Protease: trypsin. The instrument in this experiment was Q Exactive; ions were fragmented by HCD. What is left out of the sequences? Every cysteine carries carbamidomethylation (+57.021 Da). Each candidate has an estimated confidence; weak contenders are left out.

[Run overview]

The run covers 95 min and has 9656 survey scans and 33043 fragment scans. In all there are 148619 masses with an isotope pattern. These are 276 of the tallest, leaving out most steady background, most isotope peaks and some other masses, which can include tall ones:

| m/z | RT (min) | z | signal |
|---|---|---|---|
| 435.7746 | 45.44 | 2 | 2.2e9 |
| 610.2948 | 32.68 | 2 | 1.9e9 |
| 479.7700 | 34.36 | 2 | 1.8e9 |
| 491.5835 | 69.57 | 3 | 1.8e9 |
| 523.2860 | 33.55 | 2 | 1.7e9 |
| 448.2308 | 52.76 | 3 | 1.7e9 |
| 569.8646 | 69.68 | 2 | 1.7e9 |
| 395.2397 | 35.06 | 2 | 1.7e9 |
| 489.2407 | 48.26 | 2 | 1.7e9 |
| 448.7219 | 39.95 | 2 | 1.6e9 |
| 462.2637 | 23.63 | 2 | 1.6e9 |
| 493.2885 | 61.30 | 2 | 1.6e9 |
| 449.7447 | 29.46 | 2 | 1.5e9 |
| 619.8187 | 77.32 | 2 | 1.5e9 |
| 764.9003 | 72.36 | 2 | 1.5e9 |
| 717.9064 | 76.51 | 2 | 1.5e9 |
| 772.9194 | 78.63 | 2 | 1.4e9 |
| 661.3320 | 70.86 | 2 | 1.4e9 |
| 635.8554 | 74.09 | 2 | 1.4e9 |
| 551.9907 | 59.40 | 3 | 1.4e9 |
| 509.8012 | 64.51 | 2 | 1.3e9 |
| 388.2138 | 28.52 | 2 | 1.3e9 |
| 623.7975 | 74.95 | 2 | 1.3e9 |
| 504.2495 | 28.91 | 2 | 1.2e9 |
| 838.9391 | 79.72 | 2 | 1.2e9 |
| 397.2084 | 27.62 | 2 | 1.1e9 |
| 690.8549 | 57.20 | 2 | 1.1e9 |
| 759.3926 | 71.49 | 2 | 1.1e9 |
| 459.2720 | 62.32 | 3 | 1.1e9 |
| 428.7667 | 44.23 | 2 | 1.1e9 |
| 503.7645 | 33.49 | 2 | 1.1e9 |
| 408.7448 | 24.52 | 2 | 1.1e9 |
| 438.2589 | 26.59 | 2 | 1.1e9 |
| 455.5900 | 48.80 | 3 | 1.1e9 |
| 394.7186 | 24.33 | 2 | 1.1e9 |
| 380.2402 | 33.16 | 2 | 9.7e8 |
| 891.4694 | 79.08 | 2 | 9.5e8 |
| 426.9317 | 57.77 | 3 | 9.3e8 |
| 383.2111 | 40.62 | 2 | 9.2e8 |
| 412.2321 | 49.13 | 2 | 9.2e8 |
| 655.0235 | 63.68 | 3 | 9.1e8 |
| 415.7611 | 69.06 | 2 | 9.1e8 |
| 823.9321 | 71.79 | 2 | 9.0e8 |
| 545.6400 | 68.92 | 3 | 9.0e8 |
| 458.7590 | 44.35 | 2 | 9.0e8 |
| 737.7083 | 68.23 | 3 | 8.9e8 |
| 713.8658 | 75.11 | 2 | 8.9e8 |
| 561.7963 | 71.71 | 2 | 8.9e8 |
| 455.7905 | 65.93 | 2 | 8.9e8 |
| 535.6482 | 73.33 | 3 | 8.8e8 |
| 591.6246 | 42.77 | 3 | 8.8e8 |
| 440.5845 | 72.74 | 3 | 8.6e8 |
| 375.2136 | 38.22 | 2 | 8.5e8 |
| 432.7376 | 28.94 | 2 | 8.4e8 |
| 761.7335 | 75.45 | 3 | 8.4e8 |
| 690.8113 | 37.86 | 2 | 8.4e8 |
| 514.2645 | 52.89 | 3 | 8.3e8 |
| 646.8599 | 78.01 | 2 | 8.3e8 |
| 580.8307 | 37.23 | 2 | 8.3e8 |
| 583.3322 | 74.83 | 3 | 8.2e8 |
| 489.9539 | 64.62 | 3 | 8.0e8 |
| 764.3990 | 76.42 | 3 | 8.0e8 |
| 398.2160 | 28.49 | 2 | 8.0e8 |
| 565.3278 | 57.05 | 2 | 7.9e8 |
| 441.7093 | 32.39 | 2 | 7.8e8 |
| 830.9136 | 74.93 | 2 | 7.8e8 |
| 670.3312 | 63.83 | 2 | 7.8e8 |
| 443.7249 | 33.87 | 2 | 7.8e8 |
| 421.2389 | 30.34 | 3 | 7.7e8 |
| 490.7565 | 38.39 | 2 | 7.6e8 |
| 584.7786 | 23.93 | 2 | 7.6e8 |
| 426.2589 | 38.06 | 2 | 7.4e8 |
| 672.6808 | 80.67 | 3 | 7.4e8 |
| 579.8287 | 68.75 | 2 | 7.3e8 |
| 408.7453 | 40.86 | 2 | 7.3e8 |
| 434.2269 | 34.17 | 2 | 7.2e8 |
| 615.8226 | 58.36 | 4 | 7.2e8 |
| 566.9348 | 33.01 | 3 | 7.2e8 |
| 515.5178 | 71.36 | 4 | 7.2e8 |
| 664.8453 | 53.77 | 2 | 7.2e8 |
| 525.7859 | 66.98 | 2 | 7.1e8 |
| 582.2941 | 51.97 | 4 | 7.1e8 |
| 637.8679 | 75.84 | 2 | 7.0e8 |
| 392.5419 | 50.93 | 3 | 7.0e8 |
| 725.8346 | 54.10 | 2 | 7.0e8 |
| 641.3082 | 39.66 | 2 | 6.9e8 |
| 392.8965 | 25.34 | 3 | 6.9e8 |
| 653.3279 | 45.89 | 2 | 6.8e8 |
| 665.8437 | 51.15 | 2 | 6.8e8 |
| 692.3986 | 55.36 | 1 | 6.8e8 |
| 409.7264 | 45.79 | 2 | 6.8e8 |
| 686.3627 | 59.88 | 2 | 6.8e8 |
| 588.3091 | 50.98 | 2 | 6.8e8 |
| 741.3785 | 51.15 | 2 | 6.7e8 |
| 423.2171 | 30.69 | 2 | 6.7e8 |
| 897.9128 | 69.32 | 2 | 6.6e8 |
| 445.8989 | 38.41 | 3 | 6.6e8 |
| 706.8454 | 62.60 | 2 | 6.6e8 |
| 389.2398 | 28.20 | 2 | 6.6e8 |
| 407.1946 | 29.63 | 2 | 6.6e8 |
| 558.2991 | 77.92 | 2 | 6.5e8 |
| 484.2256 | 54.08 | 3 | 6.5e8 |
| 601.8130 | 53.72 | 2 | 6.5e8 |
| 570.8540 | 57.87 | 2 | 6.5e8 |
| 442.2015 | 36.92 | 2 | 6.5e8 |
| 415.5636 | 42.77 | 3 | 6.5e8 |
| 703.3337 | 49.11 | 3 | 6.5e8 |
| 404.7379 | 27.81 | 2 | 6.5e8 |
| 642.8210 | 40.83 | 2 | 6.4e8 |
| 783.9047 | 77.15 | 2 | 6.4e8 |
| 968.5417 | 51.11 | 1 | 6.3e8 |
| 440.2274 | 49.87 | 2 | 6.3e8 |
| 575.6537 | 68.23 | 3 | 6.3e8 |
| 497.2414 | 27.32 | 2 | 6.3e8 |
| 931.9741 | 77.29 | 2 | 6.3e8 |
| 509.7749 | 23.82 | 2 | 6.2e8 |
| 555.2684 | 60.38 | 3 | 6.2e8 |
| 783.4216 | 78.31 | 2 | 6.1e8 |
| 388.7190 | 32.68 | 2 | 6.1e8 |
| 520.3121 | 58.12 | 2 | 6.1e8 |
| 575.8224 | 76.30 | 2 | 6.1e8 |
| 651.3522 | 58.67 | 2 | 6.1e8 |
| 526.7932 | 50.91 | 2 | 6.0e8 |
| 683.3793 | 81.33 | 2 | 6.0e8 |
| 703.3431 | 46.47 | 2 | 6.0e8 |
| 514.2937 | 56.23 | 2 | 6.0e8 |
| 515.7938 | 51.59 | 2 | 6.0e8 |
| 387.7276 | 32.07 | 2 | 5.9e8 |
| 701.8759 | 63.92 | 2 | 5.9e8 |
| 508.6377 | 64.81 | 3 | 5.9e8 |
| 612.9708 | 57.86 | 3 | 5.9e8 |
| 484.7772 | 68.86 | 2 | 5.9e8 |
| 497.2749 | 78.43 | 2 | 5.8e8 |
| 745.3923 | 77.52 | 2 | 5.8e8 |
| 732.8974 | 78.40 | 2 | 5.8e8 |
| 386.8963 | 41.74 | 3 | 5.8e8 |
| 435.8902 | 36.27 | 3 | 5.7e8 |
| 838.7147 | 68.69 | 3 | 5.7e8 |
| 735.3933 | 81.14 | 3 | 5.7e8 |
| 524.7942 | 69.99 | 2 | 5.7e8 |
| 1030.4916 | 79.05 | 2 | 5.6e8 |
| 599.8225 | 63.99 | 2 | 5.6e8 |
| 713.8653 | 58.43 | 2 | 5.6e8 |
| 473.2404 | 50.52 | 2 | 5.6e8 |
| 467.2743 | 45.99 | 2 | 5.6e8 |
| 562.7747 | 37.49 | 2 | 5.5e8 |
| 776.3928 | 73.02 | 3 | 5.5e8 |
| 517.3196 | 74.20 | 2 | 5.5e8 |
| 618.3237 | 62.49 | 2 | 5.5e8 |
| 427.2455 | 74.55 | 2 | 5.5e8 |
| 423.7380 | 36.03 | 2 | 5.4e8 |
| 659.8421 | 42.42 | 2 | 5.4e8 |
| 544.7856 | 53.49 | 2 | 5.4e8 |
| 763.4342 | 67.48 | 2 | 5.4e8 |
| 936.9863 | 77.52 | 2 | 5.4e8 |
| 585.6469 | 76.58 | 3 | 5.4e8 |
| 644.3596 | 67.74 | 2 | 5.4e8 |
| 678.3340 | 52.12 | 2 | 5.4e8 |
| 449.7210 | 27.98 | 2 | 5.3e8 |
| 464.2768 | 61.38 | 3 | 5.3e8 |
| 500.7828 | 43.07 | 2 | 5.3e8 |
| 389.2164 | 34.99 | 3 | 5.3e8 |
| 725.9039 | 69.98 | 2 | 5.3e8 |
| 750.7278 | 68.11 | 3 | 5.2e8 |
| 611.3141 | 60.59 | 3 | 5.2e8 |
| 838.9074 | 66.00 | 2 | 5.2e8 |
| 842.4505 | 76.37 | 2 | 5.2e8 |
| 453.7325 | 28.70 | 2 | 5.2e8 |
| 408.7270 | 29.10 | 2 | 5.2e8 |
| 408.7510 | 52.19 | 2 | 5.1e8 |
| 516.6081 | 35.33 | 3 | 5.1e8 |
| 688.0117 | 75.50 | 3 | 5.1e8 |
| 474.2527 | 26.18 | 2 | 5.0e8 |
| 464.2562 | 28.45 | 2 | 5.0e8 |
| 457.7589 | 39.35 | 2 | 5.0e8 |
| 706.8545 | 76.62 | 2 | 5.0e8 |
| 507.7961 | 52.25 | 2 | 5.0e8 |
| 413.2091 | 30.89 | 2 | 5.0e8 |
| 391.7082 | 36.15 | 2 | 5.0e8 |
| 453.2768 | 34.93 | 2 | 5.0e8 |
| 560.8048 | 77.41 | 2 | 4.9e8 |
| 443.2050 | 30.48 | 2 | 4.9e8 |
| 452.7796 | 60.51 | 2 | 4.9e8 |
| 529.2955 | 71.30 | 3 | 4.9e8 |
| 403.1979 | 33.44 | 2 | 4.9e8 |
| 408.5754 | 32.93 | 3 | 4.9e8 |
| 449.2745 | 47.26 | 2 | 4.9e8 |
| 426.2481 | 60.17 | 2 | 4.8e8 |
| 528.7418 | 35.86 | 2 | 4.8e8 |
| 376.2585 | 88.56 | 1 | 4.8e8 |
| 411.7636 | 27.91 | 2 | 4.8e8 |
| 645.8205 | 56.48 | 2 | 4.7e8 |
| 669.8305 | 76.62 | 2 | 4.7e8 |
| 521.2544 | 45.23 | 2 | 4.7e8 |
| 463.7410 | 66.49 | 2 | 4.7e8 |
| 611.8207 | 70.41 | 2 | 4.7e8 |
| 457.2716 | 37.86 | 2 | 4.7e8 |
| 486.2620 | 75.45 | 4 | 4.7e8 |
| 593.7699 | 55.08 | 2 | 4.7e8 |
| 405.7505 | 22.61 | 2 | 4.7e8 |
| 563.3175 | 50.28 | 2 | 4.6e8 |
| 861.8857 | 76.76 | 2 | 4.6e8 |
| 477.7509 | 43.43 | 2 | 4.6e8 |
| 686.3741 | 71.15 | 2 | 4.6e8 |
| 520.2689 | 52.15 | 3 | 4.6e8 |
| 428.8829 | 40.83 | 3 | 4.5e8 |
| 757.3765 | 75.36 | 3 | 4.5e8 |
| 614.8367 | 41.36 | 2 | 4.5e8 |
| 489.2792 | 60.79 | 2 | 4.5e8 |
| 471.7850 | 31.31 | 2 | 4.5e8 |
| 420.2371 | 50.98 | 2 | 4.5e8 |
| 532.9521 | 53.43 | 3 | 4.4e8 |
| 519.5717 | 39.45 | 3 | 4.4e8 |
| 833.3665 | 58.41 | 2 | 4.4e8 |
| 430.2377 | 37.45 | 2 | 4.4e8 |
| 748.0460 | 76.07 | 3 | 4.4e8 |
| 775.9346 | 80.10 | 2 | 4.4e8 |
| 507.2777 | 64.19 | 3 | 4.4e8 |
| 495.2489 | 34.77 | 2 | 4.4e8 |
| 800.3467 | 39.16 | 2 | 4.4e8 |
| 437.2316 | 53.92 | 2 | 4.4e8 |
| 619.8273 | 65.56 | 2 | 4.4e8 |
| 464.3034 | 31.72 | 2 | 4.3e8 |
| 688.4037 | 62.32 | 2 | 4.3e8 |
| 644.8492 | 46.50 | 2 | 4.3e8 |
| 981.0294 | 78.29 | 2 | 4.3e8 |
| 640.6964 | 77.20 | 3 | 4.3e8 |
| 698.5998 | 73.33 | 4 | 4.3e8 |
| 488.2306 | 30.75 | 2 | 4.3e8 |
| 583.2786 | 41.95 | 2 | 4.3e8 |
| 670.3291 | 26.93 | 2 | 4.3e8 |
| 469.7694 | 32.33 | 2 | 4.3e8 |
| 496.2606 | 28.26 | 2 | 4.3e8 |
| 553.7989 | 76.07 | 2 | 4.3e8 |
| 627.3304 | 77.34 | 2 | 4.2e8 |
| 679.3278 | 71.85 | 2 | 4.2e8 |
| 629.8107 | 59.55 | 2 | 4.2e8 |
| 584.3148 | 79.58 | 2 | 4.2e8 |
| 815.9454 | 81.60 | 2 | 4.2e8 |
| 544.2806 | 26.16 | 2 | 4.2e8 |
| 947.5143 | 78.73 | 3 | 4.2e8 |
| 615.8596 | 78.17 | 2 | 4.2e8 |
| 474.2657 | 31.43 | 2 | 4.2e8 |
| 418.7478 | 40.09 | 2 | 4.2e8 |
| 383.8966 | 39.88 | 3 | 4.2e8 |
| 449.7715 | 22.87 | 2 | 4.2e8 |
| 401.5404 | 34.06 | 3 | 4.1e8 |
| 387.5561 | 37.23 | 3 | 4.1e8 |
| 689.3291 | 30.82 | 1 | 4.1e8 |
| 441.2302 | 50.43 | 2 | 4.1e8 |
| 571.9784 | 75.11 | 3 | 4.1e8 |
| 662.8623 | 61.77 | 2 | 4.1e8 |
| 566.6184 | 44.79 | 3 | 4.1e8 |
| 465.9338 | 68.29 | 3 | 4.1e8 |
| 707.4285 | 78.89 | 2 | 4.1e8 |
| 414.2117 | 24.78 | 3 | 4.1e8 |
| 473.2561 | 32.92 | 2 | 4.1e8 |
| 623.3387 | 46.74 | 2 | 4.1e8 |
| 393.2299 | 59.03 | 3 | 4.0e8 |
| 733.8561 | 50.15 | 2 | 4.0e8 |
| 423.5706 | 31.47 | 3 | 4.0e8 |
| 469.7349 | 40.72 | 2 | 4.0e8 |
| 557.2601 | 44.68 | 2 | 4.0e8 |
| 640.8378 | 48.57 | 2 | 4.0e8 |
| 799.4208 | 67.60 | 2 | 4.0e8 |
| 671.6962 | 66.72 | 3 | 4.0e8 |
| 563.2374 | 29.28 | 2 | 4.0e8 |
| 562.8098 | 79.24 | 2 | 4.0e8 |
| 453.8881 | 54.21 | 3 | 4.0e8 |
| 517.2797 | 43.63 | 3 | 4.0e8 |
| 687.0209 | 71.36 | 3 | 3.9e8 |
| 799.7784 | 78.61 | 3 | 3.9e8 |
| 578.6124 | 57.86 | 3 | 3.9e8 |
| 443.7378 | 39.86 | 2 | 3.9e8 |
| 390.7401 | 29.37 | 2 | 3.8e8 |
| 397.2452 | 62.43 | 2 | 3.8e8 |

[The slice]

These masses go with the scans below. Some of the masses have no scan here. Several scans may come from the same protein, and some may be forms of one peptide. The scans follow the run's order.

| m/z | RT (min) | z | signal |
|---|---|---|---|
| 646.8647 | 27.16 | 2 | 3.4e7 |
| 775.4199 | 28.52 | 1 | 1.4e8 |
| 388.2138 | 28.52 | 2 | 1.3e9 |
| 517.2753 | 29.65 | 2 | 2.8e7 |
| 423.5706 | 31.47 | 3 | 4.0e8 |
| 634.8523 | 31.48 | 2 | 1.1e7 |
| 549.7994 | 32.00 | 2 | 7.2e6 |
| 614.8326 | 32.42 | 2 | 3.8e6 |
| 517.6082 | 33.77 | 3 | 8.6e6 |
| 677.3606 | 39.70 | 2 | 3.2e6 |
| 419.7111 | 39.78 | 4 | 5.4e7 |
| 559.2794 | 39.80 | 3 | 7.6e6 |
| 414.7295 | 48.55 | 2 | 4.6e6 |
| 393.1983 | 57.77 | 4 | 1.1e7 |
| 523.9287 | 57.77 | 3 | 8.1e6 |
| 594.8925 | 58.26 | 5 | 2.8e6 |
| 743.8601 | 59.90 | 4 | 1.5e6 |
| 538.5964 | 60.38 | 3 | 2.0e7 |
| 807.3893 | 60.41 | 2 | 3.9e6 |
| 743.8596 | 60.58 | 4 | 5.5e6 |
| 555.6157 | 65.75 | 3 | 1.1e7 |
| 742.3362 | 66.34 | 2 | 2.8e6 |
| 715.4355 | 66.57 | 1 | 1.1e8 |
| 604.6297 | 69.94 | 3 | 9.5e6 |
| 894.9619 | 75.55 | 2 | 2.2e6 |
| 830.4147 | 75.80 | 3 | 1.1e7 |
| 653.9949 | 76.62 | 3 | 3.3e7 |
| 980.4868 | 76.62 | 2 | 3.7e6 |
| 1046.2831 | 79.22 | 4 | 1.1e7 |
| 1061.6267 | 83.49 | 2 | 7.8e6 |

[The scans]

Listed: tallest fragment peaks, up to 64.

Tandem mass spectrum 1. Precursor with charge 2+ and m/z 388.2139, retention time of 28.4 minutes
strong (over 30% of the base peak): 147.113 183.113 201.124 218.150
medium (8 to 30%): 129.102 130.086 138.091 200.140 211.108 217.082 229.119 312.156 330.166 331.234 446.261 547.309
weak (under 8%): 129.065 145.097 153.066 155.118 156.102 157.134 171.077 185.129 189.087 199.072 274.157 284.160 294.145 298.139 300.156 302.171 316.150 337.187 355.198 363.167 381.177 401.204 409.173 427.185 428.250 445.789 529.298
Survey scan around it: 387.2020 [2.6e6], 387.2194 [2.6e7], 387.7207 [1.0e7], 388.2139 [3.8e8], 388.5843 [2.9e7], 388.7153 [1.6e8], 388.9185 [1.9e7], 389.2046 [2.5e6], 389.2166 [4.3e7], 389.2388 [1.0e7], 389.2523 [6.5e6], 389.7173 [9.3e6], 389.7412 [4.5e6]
Candidates, best first: {"EVTDLAK": "high"}
Peak identities: y1 = 147.113, y2 = 218.150, y3 = 331.234, y4 = 446.261, y5 = 547.309, y5^2 = 274.157, b2 = 229.119, b3 = 330.166, y1-H2O = 129.102, y1-NH3 = 130.086, y2-H2O = 200.140, y4-H2O = 428.250, y5-H2O = 529.298, b2-H2O = 211.108, b3-H2O = 312.156, b4-H2O = 427.185, a2 = 201.124, a3 = 302.171, int(LA-CO) = 157.134, int(LA) = 185.129, int(TD-CO) = 189.087, int(TD-H2O) = 199.072, int(TD) = 217.082, int(VTD-H2O) = 298.139, int(DLA) = 300.156, int(VTD) = 316.150, int(TDLA) = 401.204

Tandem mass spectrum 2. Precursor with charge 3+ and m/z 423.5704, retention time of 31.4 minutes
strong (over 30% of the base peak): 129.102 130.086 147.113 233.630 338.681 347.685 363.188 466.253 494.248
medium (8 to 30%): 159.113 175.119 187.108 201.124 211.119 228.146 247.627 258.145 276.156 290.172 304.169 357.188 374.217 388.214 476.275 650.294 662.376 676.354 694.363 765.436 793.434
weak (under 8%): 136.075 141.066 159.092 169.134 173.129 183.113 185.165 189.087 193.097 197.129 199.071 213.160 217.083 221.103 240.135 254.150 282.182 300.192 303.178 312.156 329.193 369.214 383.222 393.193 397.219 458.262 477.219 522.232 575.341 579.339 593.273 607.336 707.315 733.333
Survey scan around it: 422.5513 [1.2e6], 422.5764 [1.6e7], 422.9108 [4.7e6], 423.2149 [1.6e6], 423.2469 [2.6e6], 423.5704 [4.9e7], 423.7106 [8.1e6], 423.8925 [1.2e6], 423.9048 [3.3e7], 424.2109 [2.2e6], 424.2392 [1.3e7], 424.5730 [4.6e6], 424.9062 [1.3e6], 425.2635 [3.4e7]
Candidates, best first: {"AREHLSVLSEK": "high"}
Peak identities: y1 = 147.113, y2 = 276.156, y3 = 363.188, y4 = 476.275, y5 = 575.341, y6 = 662.376, b2 = 228.146, b3 = 357.188, b4 = 494.248, b4^2 = 247.627, b5 = 607.336, b5^2 = 304.169, b6 = 694.363, b6^2 = 347.685, b7 = 793.434, b7^2 = 397.219, y1-H2O = 129.102, y1-NH3 = 130.086, y2-H2O = 258.145, y4-H2O = 458.262, b2-NH3 = 211.119, b4-NH3 = 477.219, b6-H2O = 676.354, b6-H2O^2 = 338.681, b7-H2O^2 = 388.214, a3 = 329.193, a4 = 466.253, a5 = 579.339, a7 = 765.436, int(SV-CO) = 159.113, int(LS-CO) = 173.129, int(LS-H2O) = 183.113, int(VL-CO) = 185.165, int(SV) = 187.108, int(SE-CO) = 189.087, int(SE-H2O) = 199.071, int(LS) = 201.124, int(VL) = 213.160, int(SE) = 217.083, int(LSV-H2O) = 282.182, int(LSV) = 300.192

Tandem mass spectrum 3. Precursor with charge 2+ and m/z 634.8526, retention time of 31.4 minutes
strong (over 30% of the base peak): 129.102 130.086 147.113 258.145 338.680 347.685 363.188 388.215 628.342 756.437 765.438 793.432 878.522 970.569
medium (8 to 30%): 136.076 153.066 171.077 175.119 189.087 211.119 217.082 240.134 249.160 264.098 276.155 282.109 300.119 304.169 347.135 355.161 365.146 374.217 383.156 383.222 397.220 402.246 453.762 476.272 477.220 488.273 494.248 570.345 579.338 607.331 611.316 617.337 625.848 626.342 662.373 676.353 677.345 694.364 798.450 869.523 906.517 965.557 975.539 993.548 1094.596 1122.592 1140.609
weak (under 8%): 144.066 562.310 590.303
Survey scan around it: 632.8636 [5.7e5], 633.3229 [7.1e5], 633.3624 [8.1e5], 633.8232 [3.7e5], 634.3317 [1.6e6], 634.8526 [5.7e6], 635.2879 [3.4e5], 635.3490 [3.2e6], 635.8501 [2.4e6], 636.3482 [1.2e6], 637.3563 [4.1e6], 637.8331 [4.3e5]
Same neutral mass as scan 2, in a different charge state and at about the same time. The peaks in common include scan 2's b6^2, b7, b7^2, y1, y2, y3, y4 and y6.
Candidates, best first: {"AREHLSVLSEK": "high"}
Peak identities: y1 = 147.113, y2 = 276.155, y3 = 363.188, y4 = 476.272, y6 = 662.373, b4 = 494.248, b5 = 607.331, b5^2 = 304.169, b6 = 694.364, b6^2 = 347.685, b7 = 793.432, b7^2 = 397.220, b8 = 906.517, b8^2 = 453.762, b9 = 993.548, b10 = 1122.592, y1-H2O = 129.102, y1-NH3 = 130.086, y2-H2O = 258.145, b2-NH3 = 211.119, b4-NH3 = 477.220, b5-NH3 = 590.303, b6-H2O = 676.353, b6-H2O^2 = 338.680, b7-H2O^2 = 388.215, b9-H2O = 975.539, b9-H2O^2 = 488.273, a5 = 579.338, a7 = 765.438, a8 = 878.522, a9 = 965.557, a10 = 1094.596, parent-H2O^2 = 625.848, parent-NH3^2 = 626.342, int(SE-CO) = 189.087, int(SE) = 217.082

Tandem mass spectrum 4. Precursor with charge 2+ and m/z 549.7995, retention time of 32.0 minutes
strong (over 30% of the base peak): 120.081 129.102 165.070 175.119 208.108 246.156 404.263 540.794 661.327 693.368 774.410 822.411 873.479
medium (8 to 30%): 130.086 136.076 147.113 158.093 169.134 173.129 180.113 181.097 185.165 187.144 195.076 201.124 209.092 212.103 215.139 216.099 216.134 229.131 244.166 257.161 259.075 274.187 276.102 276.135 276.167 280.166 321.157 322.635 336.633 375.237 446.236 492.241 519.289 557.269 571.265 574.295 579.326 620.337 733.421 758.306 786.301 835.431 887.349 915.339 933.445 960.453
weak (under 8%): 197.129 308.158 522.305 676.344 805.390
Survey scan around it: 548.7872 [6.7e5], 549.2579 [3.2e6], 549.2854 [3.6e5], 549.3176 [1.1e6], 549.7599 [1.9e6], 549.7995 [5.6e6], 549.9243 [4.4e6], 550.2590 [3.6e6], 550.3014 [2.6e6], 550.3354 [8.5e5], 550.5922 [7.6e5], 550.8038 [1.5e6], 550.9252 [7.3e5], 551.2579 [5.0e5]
Candidates, best first: {"QPVLSQAEAR": "high"}
Peak identities: y1 = 175.119, y2 = 246.156, y4 = 446.236, y5 = 574.295, y6 = 661.327, y7 = 774.410, y8 = 873.479, y1-NH3 = 158.093, y2-NH3 = 229.131, y5-NH3 = 557.269, b2-H2O = 208.108, b2-NH3 = 209.092, b3-NH3 = 308.158, b8-H2O = 835.431, parent-H2O^2 = 540.794

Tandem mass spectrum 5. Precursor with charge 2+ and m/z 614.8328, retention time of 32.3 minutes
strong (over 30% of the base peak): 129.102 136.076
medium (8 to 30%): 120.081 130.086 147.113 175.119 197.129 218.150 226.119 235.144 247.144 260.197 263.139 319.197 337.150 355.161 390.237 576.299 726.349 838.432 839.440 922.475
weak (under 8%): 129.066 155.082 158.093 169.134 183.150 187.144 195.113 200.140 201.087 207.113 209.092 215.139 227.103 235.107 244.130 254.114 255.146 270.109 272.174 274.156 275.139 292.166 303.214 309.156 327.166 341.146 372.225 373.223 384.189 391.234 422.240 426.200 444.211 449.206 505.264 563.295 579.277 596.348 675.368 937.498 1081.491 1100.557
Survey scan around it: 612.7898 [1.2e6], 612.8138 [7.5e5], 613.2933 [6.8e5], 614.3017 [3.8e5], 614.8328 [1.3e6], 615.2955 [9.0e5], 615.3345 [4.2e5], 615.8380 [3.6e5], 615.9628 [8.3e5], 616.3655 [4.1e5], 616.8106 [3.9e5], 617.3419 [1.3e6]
Candidates, best first: {"KYVYVADATAK": "high"}
Peak identities: y1 = 147.113, y2 = 218.150, y3 = 319.197, y4 = 390.237, y5 = 505.264, y6 = 576.299, y7 = 675.368, y8 = 838.432, y9 = 937.498, y10 = 1100.557, b2 = 292.166, b3 = 391.234, y1-H2O = 129.102, y1-NH3 = 130.086, y2-H2O = 200.140, y4-H2O = 372.225, y5-H2O^2 = 244.130, b2-H2O = 274.156, b2-NH3 = 275.139, b3-H2O = 373.223, int(YVY) = 426.200, int(YVAD) = 449.206, imm. Y = 136.076

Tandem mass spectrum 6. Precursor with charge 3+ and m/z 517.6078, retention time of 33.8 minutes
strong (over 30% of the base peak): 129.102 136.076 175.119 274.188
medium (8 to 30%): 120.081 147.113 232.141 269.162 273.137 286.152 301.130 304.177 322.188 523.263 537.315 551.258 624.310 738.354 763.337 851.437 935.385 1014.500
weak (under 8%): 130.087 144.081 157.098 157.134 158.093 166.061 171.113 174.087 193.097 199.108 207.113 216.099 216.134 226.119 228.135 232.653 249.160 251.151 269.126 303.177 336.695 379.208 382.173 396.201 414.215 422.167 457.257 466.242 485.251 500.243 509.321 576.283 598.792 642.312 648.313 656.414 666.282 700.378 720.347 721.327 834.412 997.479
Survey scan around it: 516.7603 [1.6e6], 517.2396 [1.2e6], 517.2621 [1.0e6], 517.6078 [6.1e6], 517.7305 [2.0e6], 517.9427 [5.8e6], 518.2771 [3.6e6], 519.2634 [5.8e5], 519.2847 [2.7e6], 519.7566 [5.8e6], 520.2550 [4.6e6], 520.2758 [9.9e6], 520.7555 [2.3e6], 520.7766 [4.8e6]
Candidates, best first: {"SKAIHYLNTGYQR": "high"}
Peak identities: y1 = 175.119, y2 = 303.177, y3 = 466.242, y4 = 523.263, y5 = 624.310, y6 = 738.354, y7 = 851.437, y8 = 1014.500, y9^2 = 576.283, b2 = 216.134, b5 = 537.315, b5^2 = 269.162, b6 = 700.378, y1-NH3 = 158.093, y2-NH3 = 286.152, y6-H2O = 720.347, y6-NH3 = 721.327, y7-NH3 = 834.412, y8-NH3 = 997.479, b2-NH3 = 199.108, a5 = 509.321, int(NT) = 216.099, int(LN) = 228.135, int(IH) = 251.151, int(HY-CO) = 273.137, int(HY) = 301.130, int(AIH) = 322.188, int(IHY) = 414.215, int(AIHY) = 485.251, imm. Y = 136.076

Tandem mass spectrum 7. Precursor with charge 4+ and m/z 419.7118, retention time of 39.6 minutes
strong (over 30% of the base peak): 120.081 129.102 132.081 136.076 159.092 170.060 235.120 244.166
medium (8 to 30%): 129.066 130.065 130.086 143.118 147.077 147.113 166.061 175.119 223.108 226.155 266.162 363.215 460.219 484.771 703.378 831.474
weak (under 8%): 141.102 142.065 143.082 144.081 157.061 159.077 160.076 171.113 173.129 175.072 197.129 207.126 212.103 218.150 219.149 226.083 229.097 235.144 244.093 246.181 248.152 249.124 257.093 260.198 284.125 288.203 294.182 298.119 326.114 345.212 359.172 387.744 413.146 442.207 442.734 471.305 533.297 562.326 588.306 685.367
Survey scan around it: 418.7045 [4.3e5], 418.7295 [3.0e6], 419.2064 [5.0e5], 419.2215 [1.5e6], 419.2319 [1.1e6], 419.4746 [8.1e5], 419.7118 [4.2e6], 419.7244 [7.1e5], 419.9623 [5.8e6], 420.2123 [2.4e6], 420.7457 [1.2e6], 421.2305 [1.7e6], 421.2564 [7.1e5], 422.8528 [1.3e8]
Candidates, best first: {"WSSSYPHKPNFTPK": "high"}
Peak identities: y1 = 147.113, y2 = 244.166, y3 = 345.212, y6 = 703.378, y7 = 831.474, y8^2 = 484.771, y9^2 = 533.297, y1-H2O = 129.102, y1-NH3 = 130.086, y2-H2O = 226.155, y6-H2O = 685.367, int(SS-CO) = 147.077, int(SS-H2O) = 157.061, int(SS) = 175.072, int(PH-CO) = 207.126, int(PN) = 212.103, int(PH) = 235.120, int(FT) = 249.124, int(HK) = 266.162, int(PNF) = 359.172, int(PHK) = 363.215, int(PNFT) = 460.219, imm. F = 120.081, imm. Y = 136.076, imm. W = 159.092

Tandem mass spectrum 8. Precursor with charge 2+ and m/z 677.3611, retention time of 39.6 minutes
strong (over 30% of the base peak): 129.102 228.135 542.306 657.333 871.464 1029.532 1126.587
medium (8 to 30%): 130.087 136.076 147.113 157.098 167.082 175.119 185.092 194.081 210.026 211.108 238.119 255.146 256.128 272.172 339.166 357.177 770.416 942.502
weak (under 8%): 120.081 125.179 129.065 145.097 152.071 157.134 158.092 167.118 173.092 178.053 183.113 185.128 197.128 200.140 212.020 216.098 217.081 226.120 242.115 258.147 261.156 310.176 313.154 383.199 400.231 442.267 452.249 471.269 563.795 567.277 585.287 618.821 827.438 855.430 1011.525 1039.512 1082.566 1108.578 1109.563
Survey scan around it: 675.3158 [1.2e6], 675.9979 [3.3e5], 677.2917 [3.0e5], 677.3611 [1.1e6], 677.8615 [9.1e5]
Candidates, best first: {"VQPSATLDAAQPR": "high"}
Peak identities: y1 = 175.119, y2 = 272.172, y3 = 400.231, y4 = 471.269, y5 = 542.306, y6 = 657.333, y7 = 770.416, y8 = 871.464, y9 = 942.502, y10 = 1029.532, y11 = 1126.587, y11^2 = 563.795, b2 = 228.135, y1-NH3 = 158.092, y2-NH3 = 255.146, y10-H2O = 1011.525, y11-H2O = 1108.578, y11-NH3 = 1109.563, y12-H2O^2 = 618.821, b2-NH3 = 211.108, b6-NH3 = 567.277, a2 = 200.140, int(AT-CO) = 145.097, int(PS-CO) = 157.098, int(PS-H2O) = 167.082, int(AT) = 173.092, int(PS) = 185.092, int(QP) = 226.120, int(PSA-H2O) = 238.119, int(PSA) = 256.128, int(PSAT) = 357.177, int(PSATLD) = 585.287

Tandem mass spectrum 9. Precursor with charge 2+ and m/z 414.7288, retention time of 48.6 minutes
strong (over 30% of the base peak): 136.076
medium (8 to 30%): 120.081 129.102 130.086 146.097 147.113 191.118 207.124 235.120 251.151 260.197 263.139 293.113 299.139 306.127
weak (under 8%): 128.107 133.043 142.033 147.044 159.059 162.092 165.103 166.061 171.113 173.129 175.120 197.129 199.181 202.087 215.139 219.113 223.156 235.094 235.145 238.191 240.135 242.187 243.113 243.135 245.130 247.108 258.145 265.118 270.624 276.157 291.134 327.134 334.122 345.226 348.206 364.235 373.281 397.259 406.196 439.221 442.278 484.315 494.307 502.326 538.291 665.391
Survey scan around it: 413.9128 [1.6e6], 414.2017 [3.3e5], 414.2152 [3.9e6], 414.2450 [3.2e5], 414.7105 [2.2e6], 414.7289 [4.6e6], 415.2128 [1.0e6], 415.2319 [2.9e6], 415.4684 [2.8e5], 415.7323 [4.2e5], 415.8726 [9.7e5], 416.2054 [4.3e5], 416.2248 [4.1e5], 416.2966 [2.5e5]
Candidates, best first: {"(pyro)-QNTELLK": "low"}
Peak identities: y1 = 147.113, y2 = 260.197, y3 = 373.281, y4 = 502.326, b3 = 327.134, y1-H2O = 129.102, y1-NH3 = 130.086, y2-H2O = 242.187, y4-H2O = 484.315

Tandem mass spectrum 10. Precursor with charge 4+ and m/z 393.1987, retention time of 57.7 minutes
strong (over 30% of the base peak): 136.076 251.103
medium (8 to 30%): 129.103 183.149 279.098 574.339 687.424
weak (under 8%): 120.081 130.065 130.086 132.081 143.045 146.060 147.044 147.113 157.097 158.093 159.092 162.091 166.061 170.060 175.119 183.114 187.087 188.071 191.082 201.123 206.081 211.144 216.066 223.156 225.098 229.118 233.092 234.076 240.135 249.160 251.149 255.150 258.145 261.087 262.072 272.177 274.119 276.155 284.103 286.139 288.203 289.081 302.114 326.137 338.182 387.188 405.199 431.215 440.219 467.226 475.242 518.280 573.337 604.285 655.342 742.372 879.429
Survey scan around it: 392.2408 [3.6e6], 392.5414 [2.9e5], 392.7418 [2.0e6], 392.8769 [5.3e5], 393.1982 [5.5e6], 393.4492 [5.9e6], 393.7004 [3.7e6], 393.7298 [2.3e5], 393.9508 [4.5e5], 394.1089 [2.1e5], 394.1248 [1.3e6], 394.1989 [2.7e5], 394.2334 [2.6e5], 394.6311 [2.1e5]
Candidates, best first: {"YLDWIHSHIEEK": "fairly high"}
Peak identities: y1 = 147.113, y2 = 276.155, y3 = 405.199, y4 = 518.280, y5 = 655.342, y6 = 742.372, y7 = 879.429, y7^2 = 440.219, y1-H2O = 129.103, y1-NH3 = 130.086, y2-H2O = 258.145, y3-H2O = 387.188, y7-H2O^2 = 431.215, a2 = 249.160, int(IHS) = 338.182, int(SHIE) = 467.226, int(IHSH) = 475.242, imm. Y = 136.076, imm. W = 159.092

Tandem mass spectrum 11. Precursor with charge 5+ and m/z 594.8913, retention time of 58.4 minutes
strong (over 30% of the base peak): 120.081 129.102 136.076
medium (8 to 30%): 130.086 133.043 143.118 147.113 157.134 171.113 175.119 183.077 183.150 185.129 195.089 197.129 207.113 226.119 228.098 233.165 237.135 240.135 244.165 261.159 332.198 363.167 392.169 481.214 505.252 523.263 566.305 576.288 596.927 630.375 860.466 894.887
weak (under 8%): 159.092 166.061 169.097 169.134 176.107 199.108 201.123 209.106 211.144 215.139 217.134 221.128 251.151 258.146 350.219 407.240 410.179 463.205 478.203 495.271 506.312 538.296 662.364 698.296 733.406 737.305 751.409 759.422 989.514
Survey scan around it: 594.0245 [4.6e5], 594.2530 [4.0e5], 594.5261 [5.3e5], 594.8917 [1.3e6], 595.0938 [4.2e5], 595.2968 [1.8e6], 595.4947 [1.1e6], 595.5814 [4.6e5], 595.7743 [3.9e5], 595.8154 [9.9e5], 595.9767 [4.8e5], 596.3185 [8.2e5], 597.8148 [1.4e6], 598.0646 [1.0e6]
Candidates, best first: {"VHLGVSSAFLAVPTEKNEESHCVCGNK with an M+1 precursor": "fairly high"}
Peak identities: y1 = 147.113, y2 = 261.159, y4 = 478.203, y6 = 737.305, y15^2 = 894.887, y15^3 = 596.927, b2 = 237.135, b3 = 350.219, b4 = 407.240, b5 = 506.312, b8 = 751.409, y1-H2O = 129.102, y1-NH3 = 130.086, b7-H2O = 662.364, b8-H2O = 733.406, int(AFL) = 332.198, imm. F = 120.081, imm. C(cam) = 133.043

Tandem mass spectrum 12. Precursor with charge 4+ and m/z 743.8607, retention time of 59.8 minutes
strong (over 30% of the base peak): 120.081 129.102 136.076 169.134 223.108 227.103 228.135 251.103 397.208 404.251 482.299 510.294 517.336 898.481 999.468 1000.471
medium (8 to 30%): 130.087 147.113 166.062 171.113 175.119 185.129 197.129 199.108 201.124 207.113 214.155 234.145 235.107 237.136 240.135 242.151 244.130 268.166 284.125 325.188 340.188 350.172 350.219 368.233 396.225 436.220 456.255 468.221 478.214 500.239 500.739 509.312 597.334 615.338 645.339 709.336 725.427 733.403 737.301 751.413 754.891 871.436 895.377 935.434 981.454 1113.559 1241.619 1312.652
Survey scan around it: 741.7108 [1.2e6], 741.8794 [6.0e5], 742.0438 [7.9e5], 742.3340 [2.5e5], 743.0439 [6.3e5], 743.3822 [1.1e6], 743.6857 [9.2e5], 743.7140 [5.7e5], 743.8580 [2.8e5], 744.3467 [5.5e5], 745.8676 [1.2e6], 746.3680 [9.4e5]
Candidates, best first: {"VHLGVSSAFLAVPTEKN(deam)EESHCVCGNK with an M+2 precursor": "fairly high"}
Peak identities: y1 = 147.113, y4 = 478.214, y15^2 = 895.377, b2 = 237.136, b3 = 350.219, b8 = 751.413, b9 = 898.481, y1-H2O = 129.102, y1-NH3 = 130.087, y2-NH3 = 244.130, b8-H2O = 733.403, imm. F = 120.081

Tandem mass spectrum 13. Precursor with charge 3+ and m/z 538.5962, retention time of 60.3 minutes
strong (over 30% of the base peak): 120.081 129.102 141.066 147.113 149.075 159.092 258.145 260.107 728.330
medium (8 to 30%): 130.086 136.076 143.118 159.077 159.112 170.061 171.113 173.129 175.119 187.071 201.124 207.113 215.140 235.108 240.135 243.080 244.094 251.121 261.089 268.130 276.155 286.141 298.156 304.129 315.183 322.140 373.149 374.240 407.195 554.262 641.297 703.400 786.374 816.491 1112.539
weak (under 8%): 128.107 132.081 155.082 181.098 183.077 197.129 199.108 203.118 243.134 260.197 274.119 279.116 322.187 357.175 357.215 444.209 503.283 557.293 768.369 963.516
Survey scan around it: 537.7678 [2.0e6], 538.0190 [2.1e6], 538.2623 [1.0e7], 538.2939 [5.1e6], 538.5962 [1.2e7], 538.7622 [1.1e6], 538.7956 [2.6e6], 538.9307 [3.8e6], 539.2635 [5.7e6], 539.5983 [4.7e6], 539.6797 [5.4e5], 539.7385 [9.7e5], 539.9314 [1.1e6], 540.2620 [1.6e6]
Candidates, best first: {"ADWKPTSVSSFMEK with an M+1 precursor": "high"}
Peak identities: y1 = 147.113, y2 = 276.155, y3 = 407.195, y4 = 554.262, y5 = 641.297, y6 = 728.330, y10 = 1112.539, b2 = 187.071, b3 = 373.149, b4^2 = 251.121, b7 = 786.374, y1-H2O = 129.102, y1-NH3 = 130.086, y2-H2O = 258.145, b7-H2O = 768.369, a2 = 159.077, int(PTS-H2O) = 268.130, int(PTS) = 286.141, int(SSF-H2O) = 304.129, int(SSF) = 322.140, imm. F = 120.081, imm. W = 159.092

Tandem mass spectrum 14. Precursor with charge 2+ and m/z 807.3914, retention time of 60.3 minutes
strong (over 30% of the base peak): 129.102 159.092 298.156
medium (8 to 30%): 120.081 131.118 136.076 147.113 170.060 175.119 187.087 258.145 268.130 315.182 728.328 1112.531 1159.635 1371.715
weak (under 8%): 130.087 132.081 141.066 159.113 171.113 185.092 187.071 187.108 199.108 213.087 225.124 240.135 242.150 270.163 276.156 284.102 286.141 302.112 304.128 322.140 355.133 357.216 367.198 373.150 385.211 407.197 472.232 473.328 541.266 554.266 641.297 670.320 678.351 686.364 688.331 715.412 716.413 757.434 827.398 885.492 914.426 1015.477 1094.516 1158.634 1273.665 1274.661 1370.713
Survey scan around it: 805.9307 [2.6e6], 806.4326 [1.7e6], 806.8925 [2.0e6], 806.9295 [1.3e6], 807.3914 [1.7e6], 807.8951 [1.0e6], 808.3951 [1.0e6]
Candidates, best first: {"ADWKPTSVSSFMEK with an M+1 precursor": "high"}
Peak identities: y1 = 147.113, y2 = 276.156, y3 = 407.197, y4 = 554.266, y5 = 641.297, y6 = 728.328, y7 = 827.398, y8 = 914.426, y9 = 1015.477, y10 = 1112.531, b2 = 187.071, b3 = 373.150, y1-H2O = 129.102, y1-NH3 = 130.087, y2-H2O = 258.145, y10-H2O = 1094.516, int(PTS-H2O) = 268.130, int(PTS) = 286.141, int(SSF-H2O) = 304.128, int(SSF) = 322.140, int(PTSV) = 385.211, imm. F = 120.081, imm. W = 159.092

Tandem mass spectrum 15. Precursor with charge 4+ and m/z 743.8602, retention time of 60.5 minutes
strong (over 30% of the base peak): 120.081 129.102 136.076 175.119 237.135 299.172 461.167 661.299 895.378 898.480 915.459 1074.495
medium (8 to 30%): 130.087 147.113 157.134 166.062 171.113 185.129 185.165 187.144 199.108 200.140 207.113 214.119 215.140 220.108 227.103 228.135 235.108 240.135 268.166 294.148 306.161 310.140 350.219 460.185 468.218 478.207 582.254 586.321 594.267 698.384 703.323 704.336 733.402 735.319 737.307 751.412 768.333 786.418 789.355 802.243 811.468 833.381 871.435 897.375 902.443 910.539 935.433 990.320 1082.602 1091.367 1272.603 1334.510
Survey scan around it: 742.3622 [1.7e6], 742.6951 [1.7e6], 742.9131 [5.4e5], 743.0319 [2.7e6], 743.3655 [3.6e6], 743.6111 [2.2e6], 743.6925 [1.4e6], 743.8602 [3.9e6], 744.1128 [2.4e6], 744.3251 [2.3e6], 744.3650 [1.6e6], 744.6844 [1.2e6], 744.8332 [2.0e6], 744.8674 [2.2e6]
Candidates, best first: {"VHLGVSSAFLAVPTEKN(deam)EESHCVCGNK with an M+2 precursor": "fairly high"}
Peak identities: y1 = 147.113, y4 = 478.207, y6 = 737.307, y11 = 1334.510, y15^2 = 895.378, b2 = 237.135, b3 = 350.219, b8 = 751.412, b9 = 898.480, b11 = 1082.602, y1-H2O = 129.102, y1-NH3 = 130.087, b8-H2O = 733.402, int(AVP) = 268.166, imm. F = 120.081

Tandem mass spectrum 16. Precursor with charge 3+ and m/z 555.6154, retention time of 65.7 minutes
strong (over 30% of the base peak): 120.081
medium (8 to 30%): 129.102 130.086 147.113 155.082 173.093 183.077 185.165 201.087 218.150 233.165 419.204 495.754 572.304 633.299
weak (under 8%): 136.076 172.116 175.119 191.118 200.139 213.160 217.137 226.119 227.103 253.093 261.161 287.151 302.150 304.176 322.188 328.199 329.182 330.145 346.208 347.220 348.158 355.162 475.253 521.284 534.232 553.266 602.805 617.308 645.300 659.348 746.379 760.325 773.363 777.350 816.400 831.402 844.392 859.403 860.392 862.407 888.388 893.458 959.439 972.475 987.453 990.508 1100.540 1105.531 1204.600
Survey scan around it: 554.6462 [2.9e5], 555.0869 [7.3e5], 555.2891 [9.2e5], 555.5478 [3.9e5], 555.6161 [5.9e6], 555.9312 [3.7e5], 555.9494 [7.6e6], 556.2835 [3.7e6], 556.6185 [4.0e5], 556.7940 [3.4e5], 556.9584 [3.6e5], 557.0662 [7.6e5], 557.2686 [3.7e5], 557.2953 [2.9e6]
Candidates, best first: {"EAFLVDFRDPEQAK": "high"}
Peak identities: y1 = 147.113, y2 = 218.150, y3 = 346.208, y4 = 475.253, y5 = 572.304, y8 = 990.508, y8^2 = 495.754, y9 = 1105.531, y9^2 = 553.266, y10 = 1204.600, y10^2 = 602.805, y11^2 = 659.348, b2 = 201.087, b3 = 348.158, y1-H2O = 129.102, y1-NH3 = 130.086, y2-H2O = 200.139, y3-H2O = 328.199, y3-NH3 = 329.182, b2-H2O = 183.077, b3-H2O = 330.145, a2 = 173.093, int(LV-CO) = 185.165, int(LV) = 213.160, int(PE) = 227.103, int(FL-CO) = 233.165, int(FL) = 261.161, int(FR) = 304.176, int(PEQ) = 355.162, int(DFR) = 419.204, int(DFRD) = 534.232, imm. F = 120.081

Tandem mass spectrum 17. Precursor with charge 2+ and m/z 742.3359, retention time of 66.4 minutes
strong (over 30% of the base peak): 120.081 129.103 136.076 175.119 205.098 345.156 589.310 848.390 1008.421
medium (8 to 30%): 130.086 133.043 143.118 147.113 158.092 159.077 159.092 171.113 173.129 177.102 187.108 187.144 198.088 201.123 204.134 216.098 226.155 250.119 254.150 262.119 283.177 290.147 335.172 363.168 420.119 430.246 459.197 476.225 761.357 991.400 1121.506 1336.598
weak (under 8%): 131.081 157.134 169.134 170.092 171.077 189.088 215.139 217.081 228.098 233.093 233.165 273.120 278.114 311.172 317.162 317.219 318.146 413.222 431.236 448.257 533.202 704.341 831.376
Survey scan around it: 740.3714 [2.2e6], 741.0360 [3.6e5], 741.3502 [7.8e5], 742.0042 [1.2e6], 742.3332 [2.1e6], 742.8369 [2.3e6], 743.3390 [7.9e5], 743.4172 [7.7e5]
Candidates, best first: {"FGGTICSGDIWDR": "high"}
Peak identities: y1 = 175.119, y2 = 290.147, y3 = 476.225, y4 = 589.310, y5 = 704.341, y6 = 761.357, y7 = 848.390, y8 = 1008.421, y9 = 1121.506, y12 = 1336.598, b2 = 205.098, b3 = 262.119, b4 = 363.168, y1-NH3 = 158.092, y2-NH3 = 273.120, y3-NH3 = 459.197, y8-NH3 = 991.400, b4-H2O = 345.156, a2 = 177.102, a4 = 335.172, int(GT-CO) = 131.081, int(GT) = 159.077, int(TI-CO) = 187.144, int(GGT-H2O) = 198.088, int(TI) = 215.139, int(GGT) = 216.098, int(CSGD) = 420.119, imm. F = 120.081, imm. C(cam) = 133.043, imm. W = 159.092

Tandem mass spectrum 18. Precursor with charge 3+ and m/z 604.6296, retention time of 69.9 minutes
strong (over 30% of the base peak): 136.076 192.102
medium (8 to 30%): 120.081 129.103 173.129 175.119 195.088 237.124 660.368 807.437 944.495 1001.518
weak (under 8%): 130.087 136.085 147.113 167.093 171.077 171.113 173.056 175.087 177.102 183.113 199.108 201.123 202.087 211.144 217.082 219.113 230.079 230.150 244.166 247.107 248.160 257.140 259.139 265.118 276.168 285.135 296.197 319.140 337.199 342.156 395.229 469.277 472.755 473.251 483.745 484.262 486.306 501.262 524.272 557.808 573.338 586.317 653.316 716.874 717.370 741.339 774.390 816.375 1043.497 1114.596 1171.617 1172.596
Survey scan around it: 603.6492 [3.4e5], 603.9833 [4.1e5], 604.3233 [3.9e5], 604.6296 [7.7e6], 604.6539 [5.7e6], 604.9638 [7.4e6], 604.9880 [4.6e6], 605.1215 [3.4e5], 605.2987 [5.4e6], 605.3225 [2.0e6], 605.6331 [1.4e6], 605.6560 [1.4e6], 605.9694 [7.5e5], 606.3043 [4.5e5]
Candidates, best first: {"YTDGGFGLGHFSSPLTR": "high"}
Peak identities: y1 = 175.119, y2 = 276.168, y4 = 486.306, y5 = 573.338, y6 = 660.368, y7 = 807.437, y8 = 944.495, y8^2 = 472.755, y9 = 1001.518, y9^2 = 501.262, y10 = 1114.596, y10^2 = 557.808, y11 = 1171.617, y11^2 = 586.317, y14^2 = 716.874, y15^2 = 774.390, b2 = 265.118, y2-NH3 = 259.139, y4-NH3 = 469.277, b2-H2O = 247.107, a2 = 237.124, int(GH-CO) = 167.093, int(GL) = 171.113, int(DG) = 173.056, int(GH) = 195.088, int(PL) = 211.144, int(TD) = 217.082, int(DGG) = 230.079, int(HF-CO) = 257.140, int(HF) = 285.135, int(GGFG) = 319.140, int(GHF) = 342.156, imm. F = 120.081, imm. Y = 136.076, y14^2 M+1 = 717.370

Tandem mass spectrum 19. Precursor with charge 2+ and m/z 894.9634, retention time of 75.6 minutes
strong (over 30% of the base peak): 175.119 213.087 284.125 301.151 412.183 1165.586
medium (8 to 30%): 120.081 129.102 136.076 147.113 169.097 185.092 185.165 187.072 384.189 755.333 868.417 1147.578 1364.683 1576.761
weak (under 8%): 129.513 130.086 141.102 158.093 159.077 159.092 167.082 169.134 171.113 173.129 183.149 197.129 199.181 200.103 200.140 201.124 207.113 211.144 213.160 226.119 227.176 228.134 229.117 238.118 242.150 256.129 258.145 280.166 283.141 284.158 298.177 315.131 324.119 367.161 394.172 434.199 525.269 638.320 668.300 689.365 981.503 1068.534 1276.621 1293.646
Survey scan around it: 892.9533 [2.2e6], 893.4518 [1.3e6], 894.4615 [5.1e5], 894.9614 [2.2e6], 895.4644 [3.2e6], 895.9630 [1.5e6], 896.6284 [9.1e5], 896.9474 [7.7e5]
Candidates, best first: {"LVPDAQPSLLSSFSGDR": "high"}
Peak identities: y1 = 175.119, y4 = 434.199, y6 = 668.300, y7 = 755.333, y8 = 868.417, y9 = 981.503, y10 = 1068.534, y11 = 1165.586, y12 = 1293.646, y13 = 1364.683, y15 = 1576.761, b2 = 213.160, y1-NH3 = 158.093, y11-H2O = 1147.578, y12-NH3 = 1276.621, y12-H2O^2 = 638.320, a2 = 185.165, int(PSL-H2O) = 280.166, int(PDA) = 284.125, int(PSL) = 298.177, int(DAQ) = 315.131, int(AQPS) = 384.189, int(PDAQ) = 412.183, imm. F = 120.081

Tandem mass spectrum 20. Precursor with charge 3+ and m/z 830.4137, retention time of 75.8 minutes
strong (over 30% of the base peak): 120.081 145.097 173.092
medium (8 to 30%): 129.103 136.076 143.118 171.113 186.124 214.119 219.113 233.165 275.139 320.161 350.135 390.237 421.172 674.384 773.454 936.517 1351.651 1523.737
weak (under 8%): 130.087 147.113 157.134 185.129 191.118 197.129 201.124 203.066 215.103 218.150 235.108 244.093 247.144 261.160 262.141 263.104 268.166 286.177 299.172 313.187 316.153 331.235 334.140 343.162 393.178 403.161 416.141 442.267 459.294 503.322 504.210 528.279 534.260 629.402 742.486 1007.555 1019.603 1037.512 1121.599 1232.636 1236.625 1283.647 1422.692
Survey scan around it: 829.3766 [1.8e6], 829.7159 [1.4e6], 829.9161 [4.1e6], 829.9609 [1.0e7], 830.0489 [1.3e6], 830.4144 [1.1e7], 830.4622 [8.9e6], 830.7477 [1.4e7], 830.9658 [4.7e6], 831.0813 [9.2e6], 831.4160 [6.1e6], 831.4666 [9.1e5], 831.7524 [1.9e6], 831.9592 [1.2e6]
Candidates, best first: {"TAFISDFAITAN(deam)DNAYVGNIKDK": "high"}
Peak identities: y1 = 147.113, y2 = 262.141, y3 = 390.237, y4 = 503.322, y6 = 674.384, y7 = 773.454, y8 = 936.517, y9 = 1007.555, y10 = 1121.599, y11 = 1236.625, y12 = 1351.651, y13 = 1422.692, y14 = 1523.737, b2 = 173.092, b3 = 320.161, y1-H2O = 129.103, y1-NH3 = 130.087, a2 = 145.097, int(AI-CO) = 157.134, int(AI) = 185.129, int(AF-CO) = 191.118, int(IS) = 201.124, int(SD) = 203.066, int(AF) = 219.113, int(FI-CO) = 233.165, int(AY) = 235.108, int(FI) = 261.160, int(DF) = 263.104, int(AIT-H2O) = 268.166, int(AIT) = 286.177, int(ISD) = 316.153, int(DFA) = 334.140, int(SDF) = 350.135, int(AN(deam)DN) = 416.141, int(SDFA) = 421.172, imm. F = 120.081, imm. Y = 136.076

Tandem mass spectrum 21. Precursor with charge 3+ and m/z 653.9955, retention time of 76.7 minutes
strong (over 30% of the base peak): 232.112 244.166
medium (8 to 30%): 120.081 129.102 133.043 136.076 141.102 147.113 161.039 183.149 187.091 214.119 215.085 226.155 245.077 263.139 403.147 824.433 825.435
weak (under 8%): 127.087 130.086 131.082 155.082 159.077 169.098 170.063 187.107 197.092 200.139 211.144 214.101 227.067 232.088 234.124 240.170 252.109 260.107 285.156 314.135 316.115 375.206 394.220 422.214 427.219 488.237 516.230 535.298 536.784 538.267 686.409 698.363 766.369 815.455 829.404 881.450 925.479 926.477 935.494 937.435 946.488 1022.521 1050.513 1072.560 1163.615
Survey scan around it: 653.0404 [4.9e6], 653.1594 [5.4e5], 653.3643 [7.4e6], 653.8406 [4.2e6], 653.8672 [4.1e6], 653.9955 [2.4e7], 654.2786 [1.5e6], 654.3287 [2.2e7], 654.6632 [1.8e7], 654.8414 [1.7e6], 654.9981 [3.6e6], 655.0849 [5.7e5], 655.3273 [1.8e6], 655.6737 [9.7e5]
Candidates, best first: {"CVSAEDIIHNGLIYMPK": "fairly high"}
Peak identities: y1 = 147.113, y2 = 244.166, y3 = 375.206, y4 = 538.267, y8 = 935.494, y9 = 1072.560, y9^2 = 536.784, b2 = 260.107, y1-H2O = 129.102, y1-NH3 = 130.086, y2-H2O = 226.155, a1 = 133.043, a2 = 232.112, int(SA-CO) = 131.082, int(SA) = 159.077, int(VS-H2O) = 169.098, int(VS) = 187.107, int(ED-H2O) = 227.067, int(ED) = 245.077, int(HN) = 252.109, int(NGL) = 285.156, int(AED) = 316.115, int(SAED) = 403.147, int(IHNG) = 422.214, imm. Y = 136.076

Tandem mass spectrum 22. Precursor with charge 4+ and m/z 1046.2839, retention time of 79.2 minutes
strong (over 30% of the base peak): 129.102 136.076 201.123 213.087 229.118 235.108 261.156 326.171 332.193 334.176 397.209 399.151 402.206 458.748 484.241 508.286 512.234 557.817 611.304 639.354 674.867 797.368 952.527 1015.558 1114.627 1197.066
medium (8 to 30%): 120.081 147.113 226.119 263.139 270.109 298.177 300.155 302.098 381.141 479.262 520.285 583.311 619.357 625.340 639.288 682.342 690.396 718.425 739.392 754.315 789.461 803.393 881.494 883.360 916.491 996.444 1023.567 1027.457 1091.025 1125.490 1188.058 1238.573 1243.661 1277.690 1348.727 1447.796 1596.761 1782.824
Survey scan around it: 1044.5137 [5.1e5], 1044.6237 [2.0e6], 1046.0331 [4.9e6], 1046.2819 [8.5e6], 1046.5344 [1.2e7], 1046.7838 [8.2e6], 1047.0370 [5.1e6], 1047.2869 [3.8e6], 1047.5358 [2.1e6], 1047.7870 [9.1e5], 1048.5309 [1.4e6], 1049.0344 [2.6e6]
Candidates, best first: {"VEPDIAPTAHLVVYAVLPDGEIVADTEKLEIEDCFANK with an M+1 precursor": "fairly high"}
Peak identities: y1 = 147.113, y2 = 261.156, y3 = 332.193, y4 = 479.262, y5 = 639.288, y6 = 754.315, y7 = 883.360, y8 = 996.444, y9 = 1125.490, y10 = 1238.573, y13 = 1596.761, y15 = 1782.824, y19^2 = 1091.025, y21^2 = 1197.066, b2 = 229.118, b3 = 326.171, b12 = 1243.661, y1-H2O = 129.102, y21-H2O^2 = 1188.058, a2 = 201.123, a3 = 298.177, int(PDG) = 270.109, int(DIA) = 300.155, int(DGE) = 302.098, int(VYA) = 334.176, int(PDIA) = 397.209, int(PDGE) = 399.151, int(PDGEI) = 512.234, int(PTAHL) = 520.285, int(PDGEIV) = 611.304, int(PTAHLV) = 619.357, imm. F = 120.081, imm. Y = 136.076

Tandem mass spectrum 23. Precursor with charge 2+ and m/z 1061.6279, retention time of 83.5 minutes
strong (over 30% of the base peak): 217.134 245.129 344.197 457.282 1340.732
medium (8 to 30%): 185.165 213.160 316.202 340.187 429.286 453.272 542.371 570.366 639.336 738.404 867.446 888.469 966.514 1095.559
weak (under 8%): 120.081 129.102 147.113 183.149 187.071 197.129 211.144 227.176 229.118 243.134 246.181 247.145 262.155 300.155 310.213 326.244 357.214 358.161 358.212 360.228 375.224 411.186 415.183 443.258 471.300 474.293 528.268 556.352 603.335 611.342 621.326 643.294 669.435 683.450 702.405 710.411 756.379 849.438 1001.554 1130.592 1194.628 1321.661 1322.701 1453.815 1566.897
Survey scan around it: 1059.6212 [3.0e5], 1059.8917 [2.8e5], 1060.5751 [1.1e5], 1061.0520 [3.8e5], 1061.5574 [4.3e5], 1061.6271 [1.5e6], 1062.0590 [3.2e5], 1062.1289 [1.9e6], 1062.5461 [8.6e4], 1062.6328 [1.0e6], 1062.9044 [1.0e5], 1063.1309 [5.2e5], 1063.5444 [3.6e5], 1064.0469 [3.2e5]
Candidates, best first: {"IVPFVLLPLELGEVEVEVK": "high"}
Peak identities: y1 = 147.113, y2 = 246.181, y3 = 375.224, y4 = 474.293, y5 = 603.335, y6 = 702.405, y8 = 888.469, y9 = 1001.554, y10 = 1130.592, y12 = 1340.732, y13 = 1453.815, y14 = 1566.897, b2 = 213.160, b3 = 310.213, b4 = 457.282, b5 = 556.352, b6 = 669.435, y1-H2O = 129.102, y3-H2O = 357.214, a2 = 185.165, a4 = 429.286, int(ELG) = 300.155, int(VLL) = 326.244, int(PLE) = 340.187, int(VPF) = 344.197, int(EVE) = 358.161, int(FVL) = 360.228, int(GEVE) = 415.183, int(LPLE) = 453.272, int(PFVLL) = 570.366, int(PLELGE) = 639.336, imm. F = 120.081

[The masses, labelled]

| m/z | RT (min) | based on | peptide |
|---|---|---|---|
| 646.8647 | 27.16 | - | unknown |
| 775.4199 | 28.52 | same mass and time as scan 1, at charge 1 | EVTDLAK |
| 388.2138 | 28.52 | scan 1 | EVTDLAK |
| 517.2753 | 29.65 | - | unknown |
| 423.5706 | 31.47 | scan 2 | AREHLSVLSEK |
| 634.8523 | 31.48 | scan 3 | AREHLSVLSEK |
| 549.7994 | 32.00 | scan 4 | QPVLSQAEAR |
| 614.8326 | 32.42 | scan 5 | KYVYVADATAK |
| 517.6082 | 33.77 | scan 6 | SKAIHYLNTGYQR |
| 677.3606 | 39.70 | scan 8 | VQPSATLDAAQPR |
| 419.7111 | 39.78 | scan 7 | WSSSYPHKPNFTPK |
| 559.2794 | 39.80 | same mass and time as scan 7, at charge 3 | WSSSYPHKPNFTPK |
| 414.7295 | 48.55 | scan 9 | (pyro)-QNTELLK (uncertain) |
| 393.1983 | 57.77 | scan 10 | YLDWIHSHIEEK |
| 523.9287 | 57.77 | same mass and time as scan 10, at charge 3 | YLDWIHSHIEEK |
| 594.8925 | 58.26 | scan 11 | VHLGVSSAFLAVPTEKNEESHCVCGNK with an M+1 precursor |
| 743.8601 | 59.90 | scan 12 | VHLGVSSAFLAVPTEKN(deam)EESHCVCGNK with an M+2 precursor |
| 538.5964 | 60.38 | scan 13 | ADWKPTSVSSFMEK with an M+1 precursor |
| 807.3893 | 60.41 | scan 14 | ADWKPTSVSSFMEK with an M+1 precursor |
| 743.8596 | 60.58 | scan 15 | VHLGVSSAFLAVPTEKN(deam)EESHCVCGNK with an M+2 precursor |
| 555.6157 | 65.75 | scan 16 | EAFLVDFRDPEQAK |
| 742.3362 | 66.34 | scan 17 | FGGTICSGDIWDR |
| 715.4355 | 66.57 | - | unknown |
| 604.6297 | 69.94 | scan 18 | YTDGGFGLGHFSSPLTR |
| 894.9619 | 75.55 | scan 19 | LVPDAQPSLLSSFSGDR |
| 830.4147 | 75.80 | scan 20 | TAFISDFAITAN(deam)DNAYVGNIKDK |
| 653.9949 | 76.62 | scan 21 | CVSAEDIIHNGLIYMPK |
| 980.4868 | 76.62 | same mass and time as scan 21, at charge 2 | CVSAEDIIHNGLIYMPK |
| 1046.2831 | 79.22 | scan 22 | VEPDIAPTAHLVVYAVLPDGEIVADTEKLEIEDCFANK with an M+1 precursor |
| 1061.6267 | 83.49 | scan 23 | IVPFVLLPLELGEVEVEVK |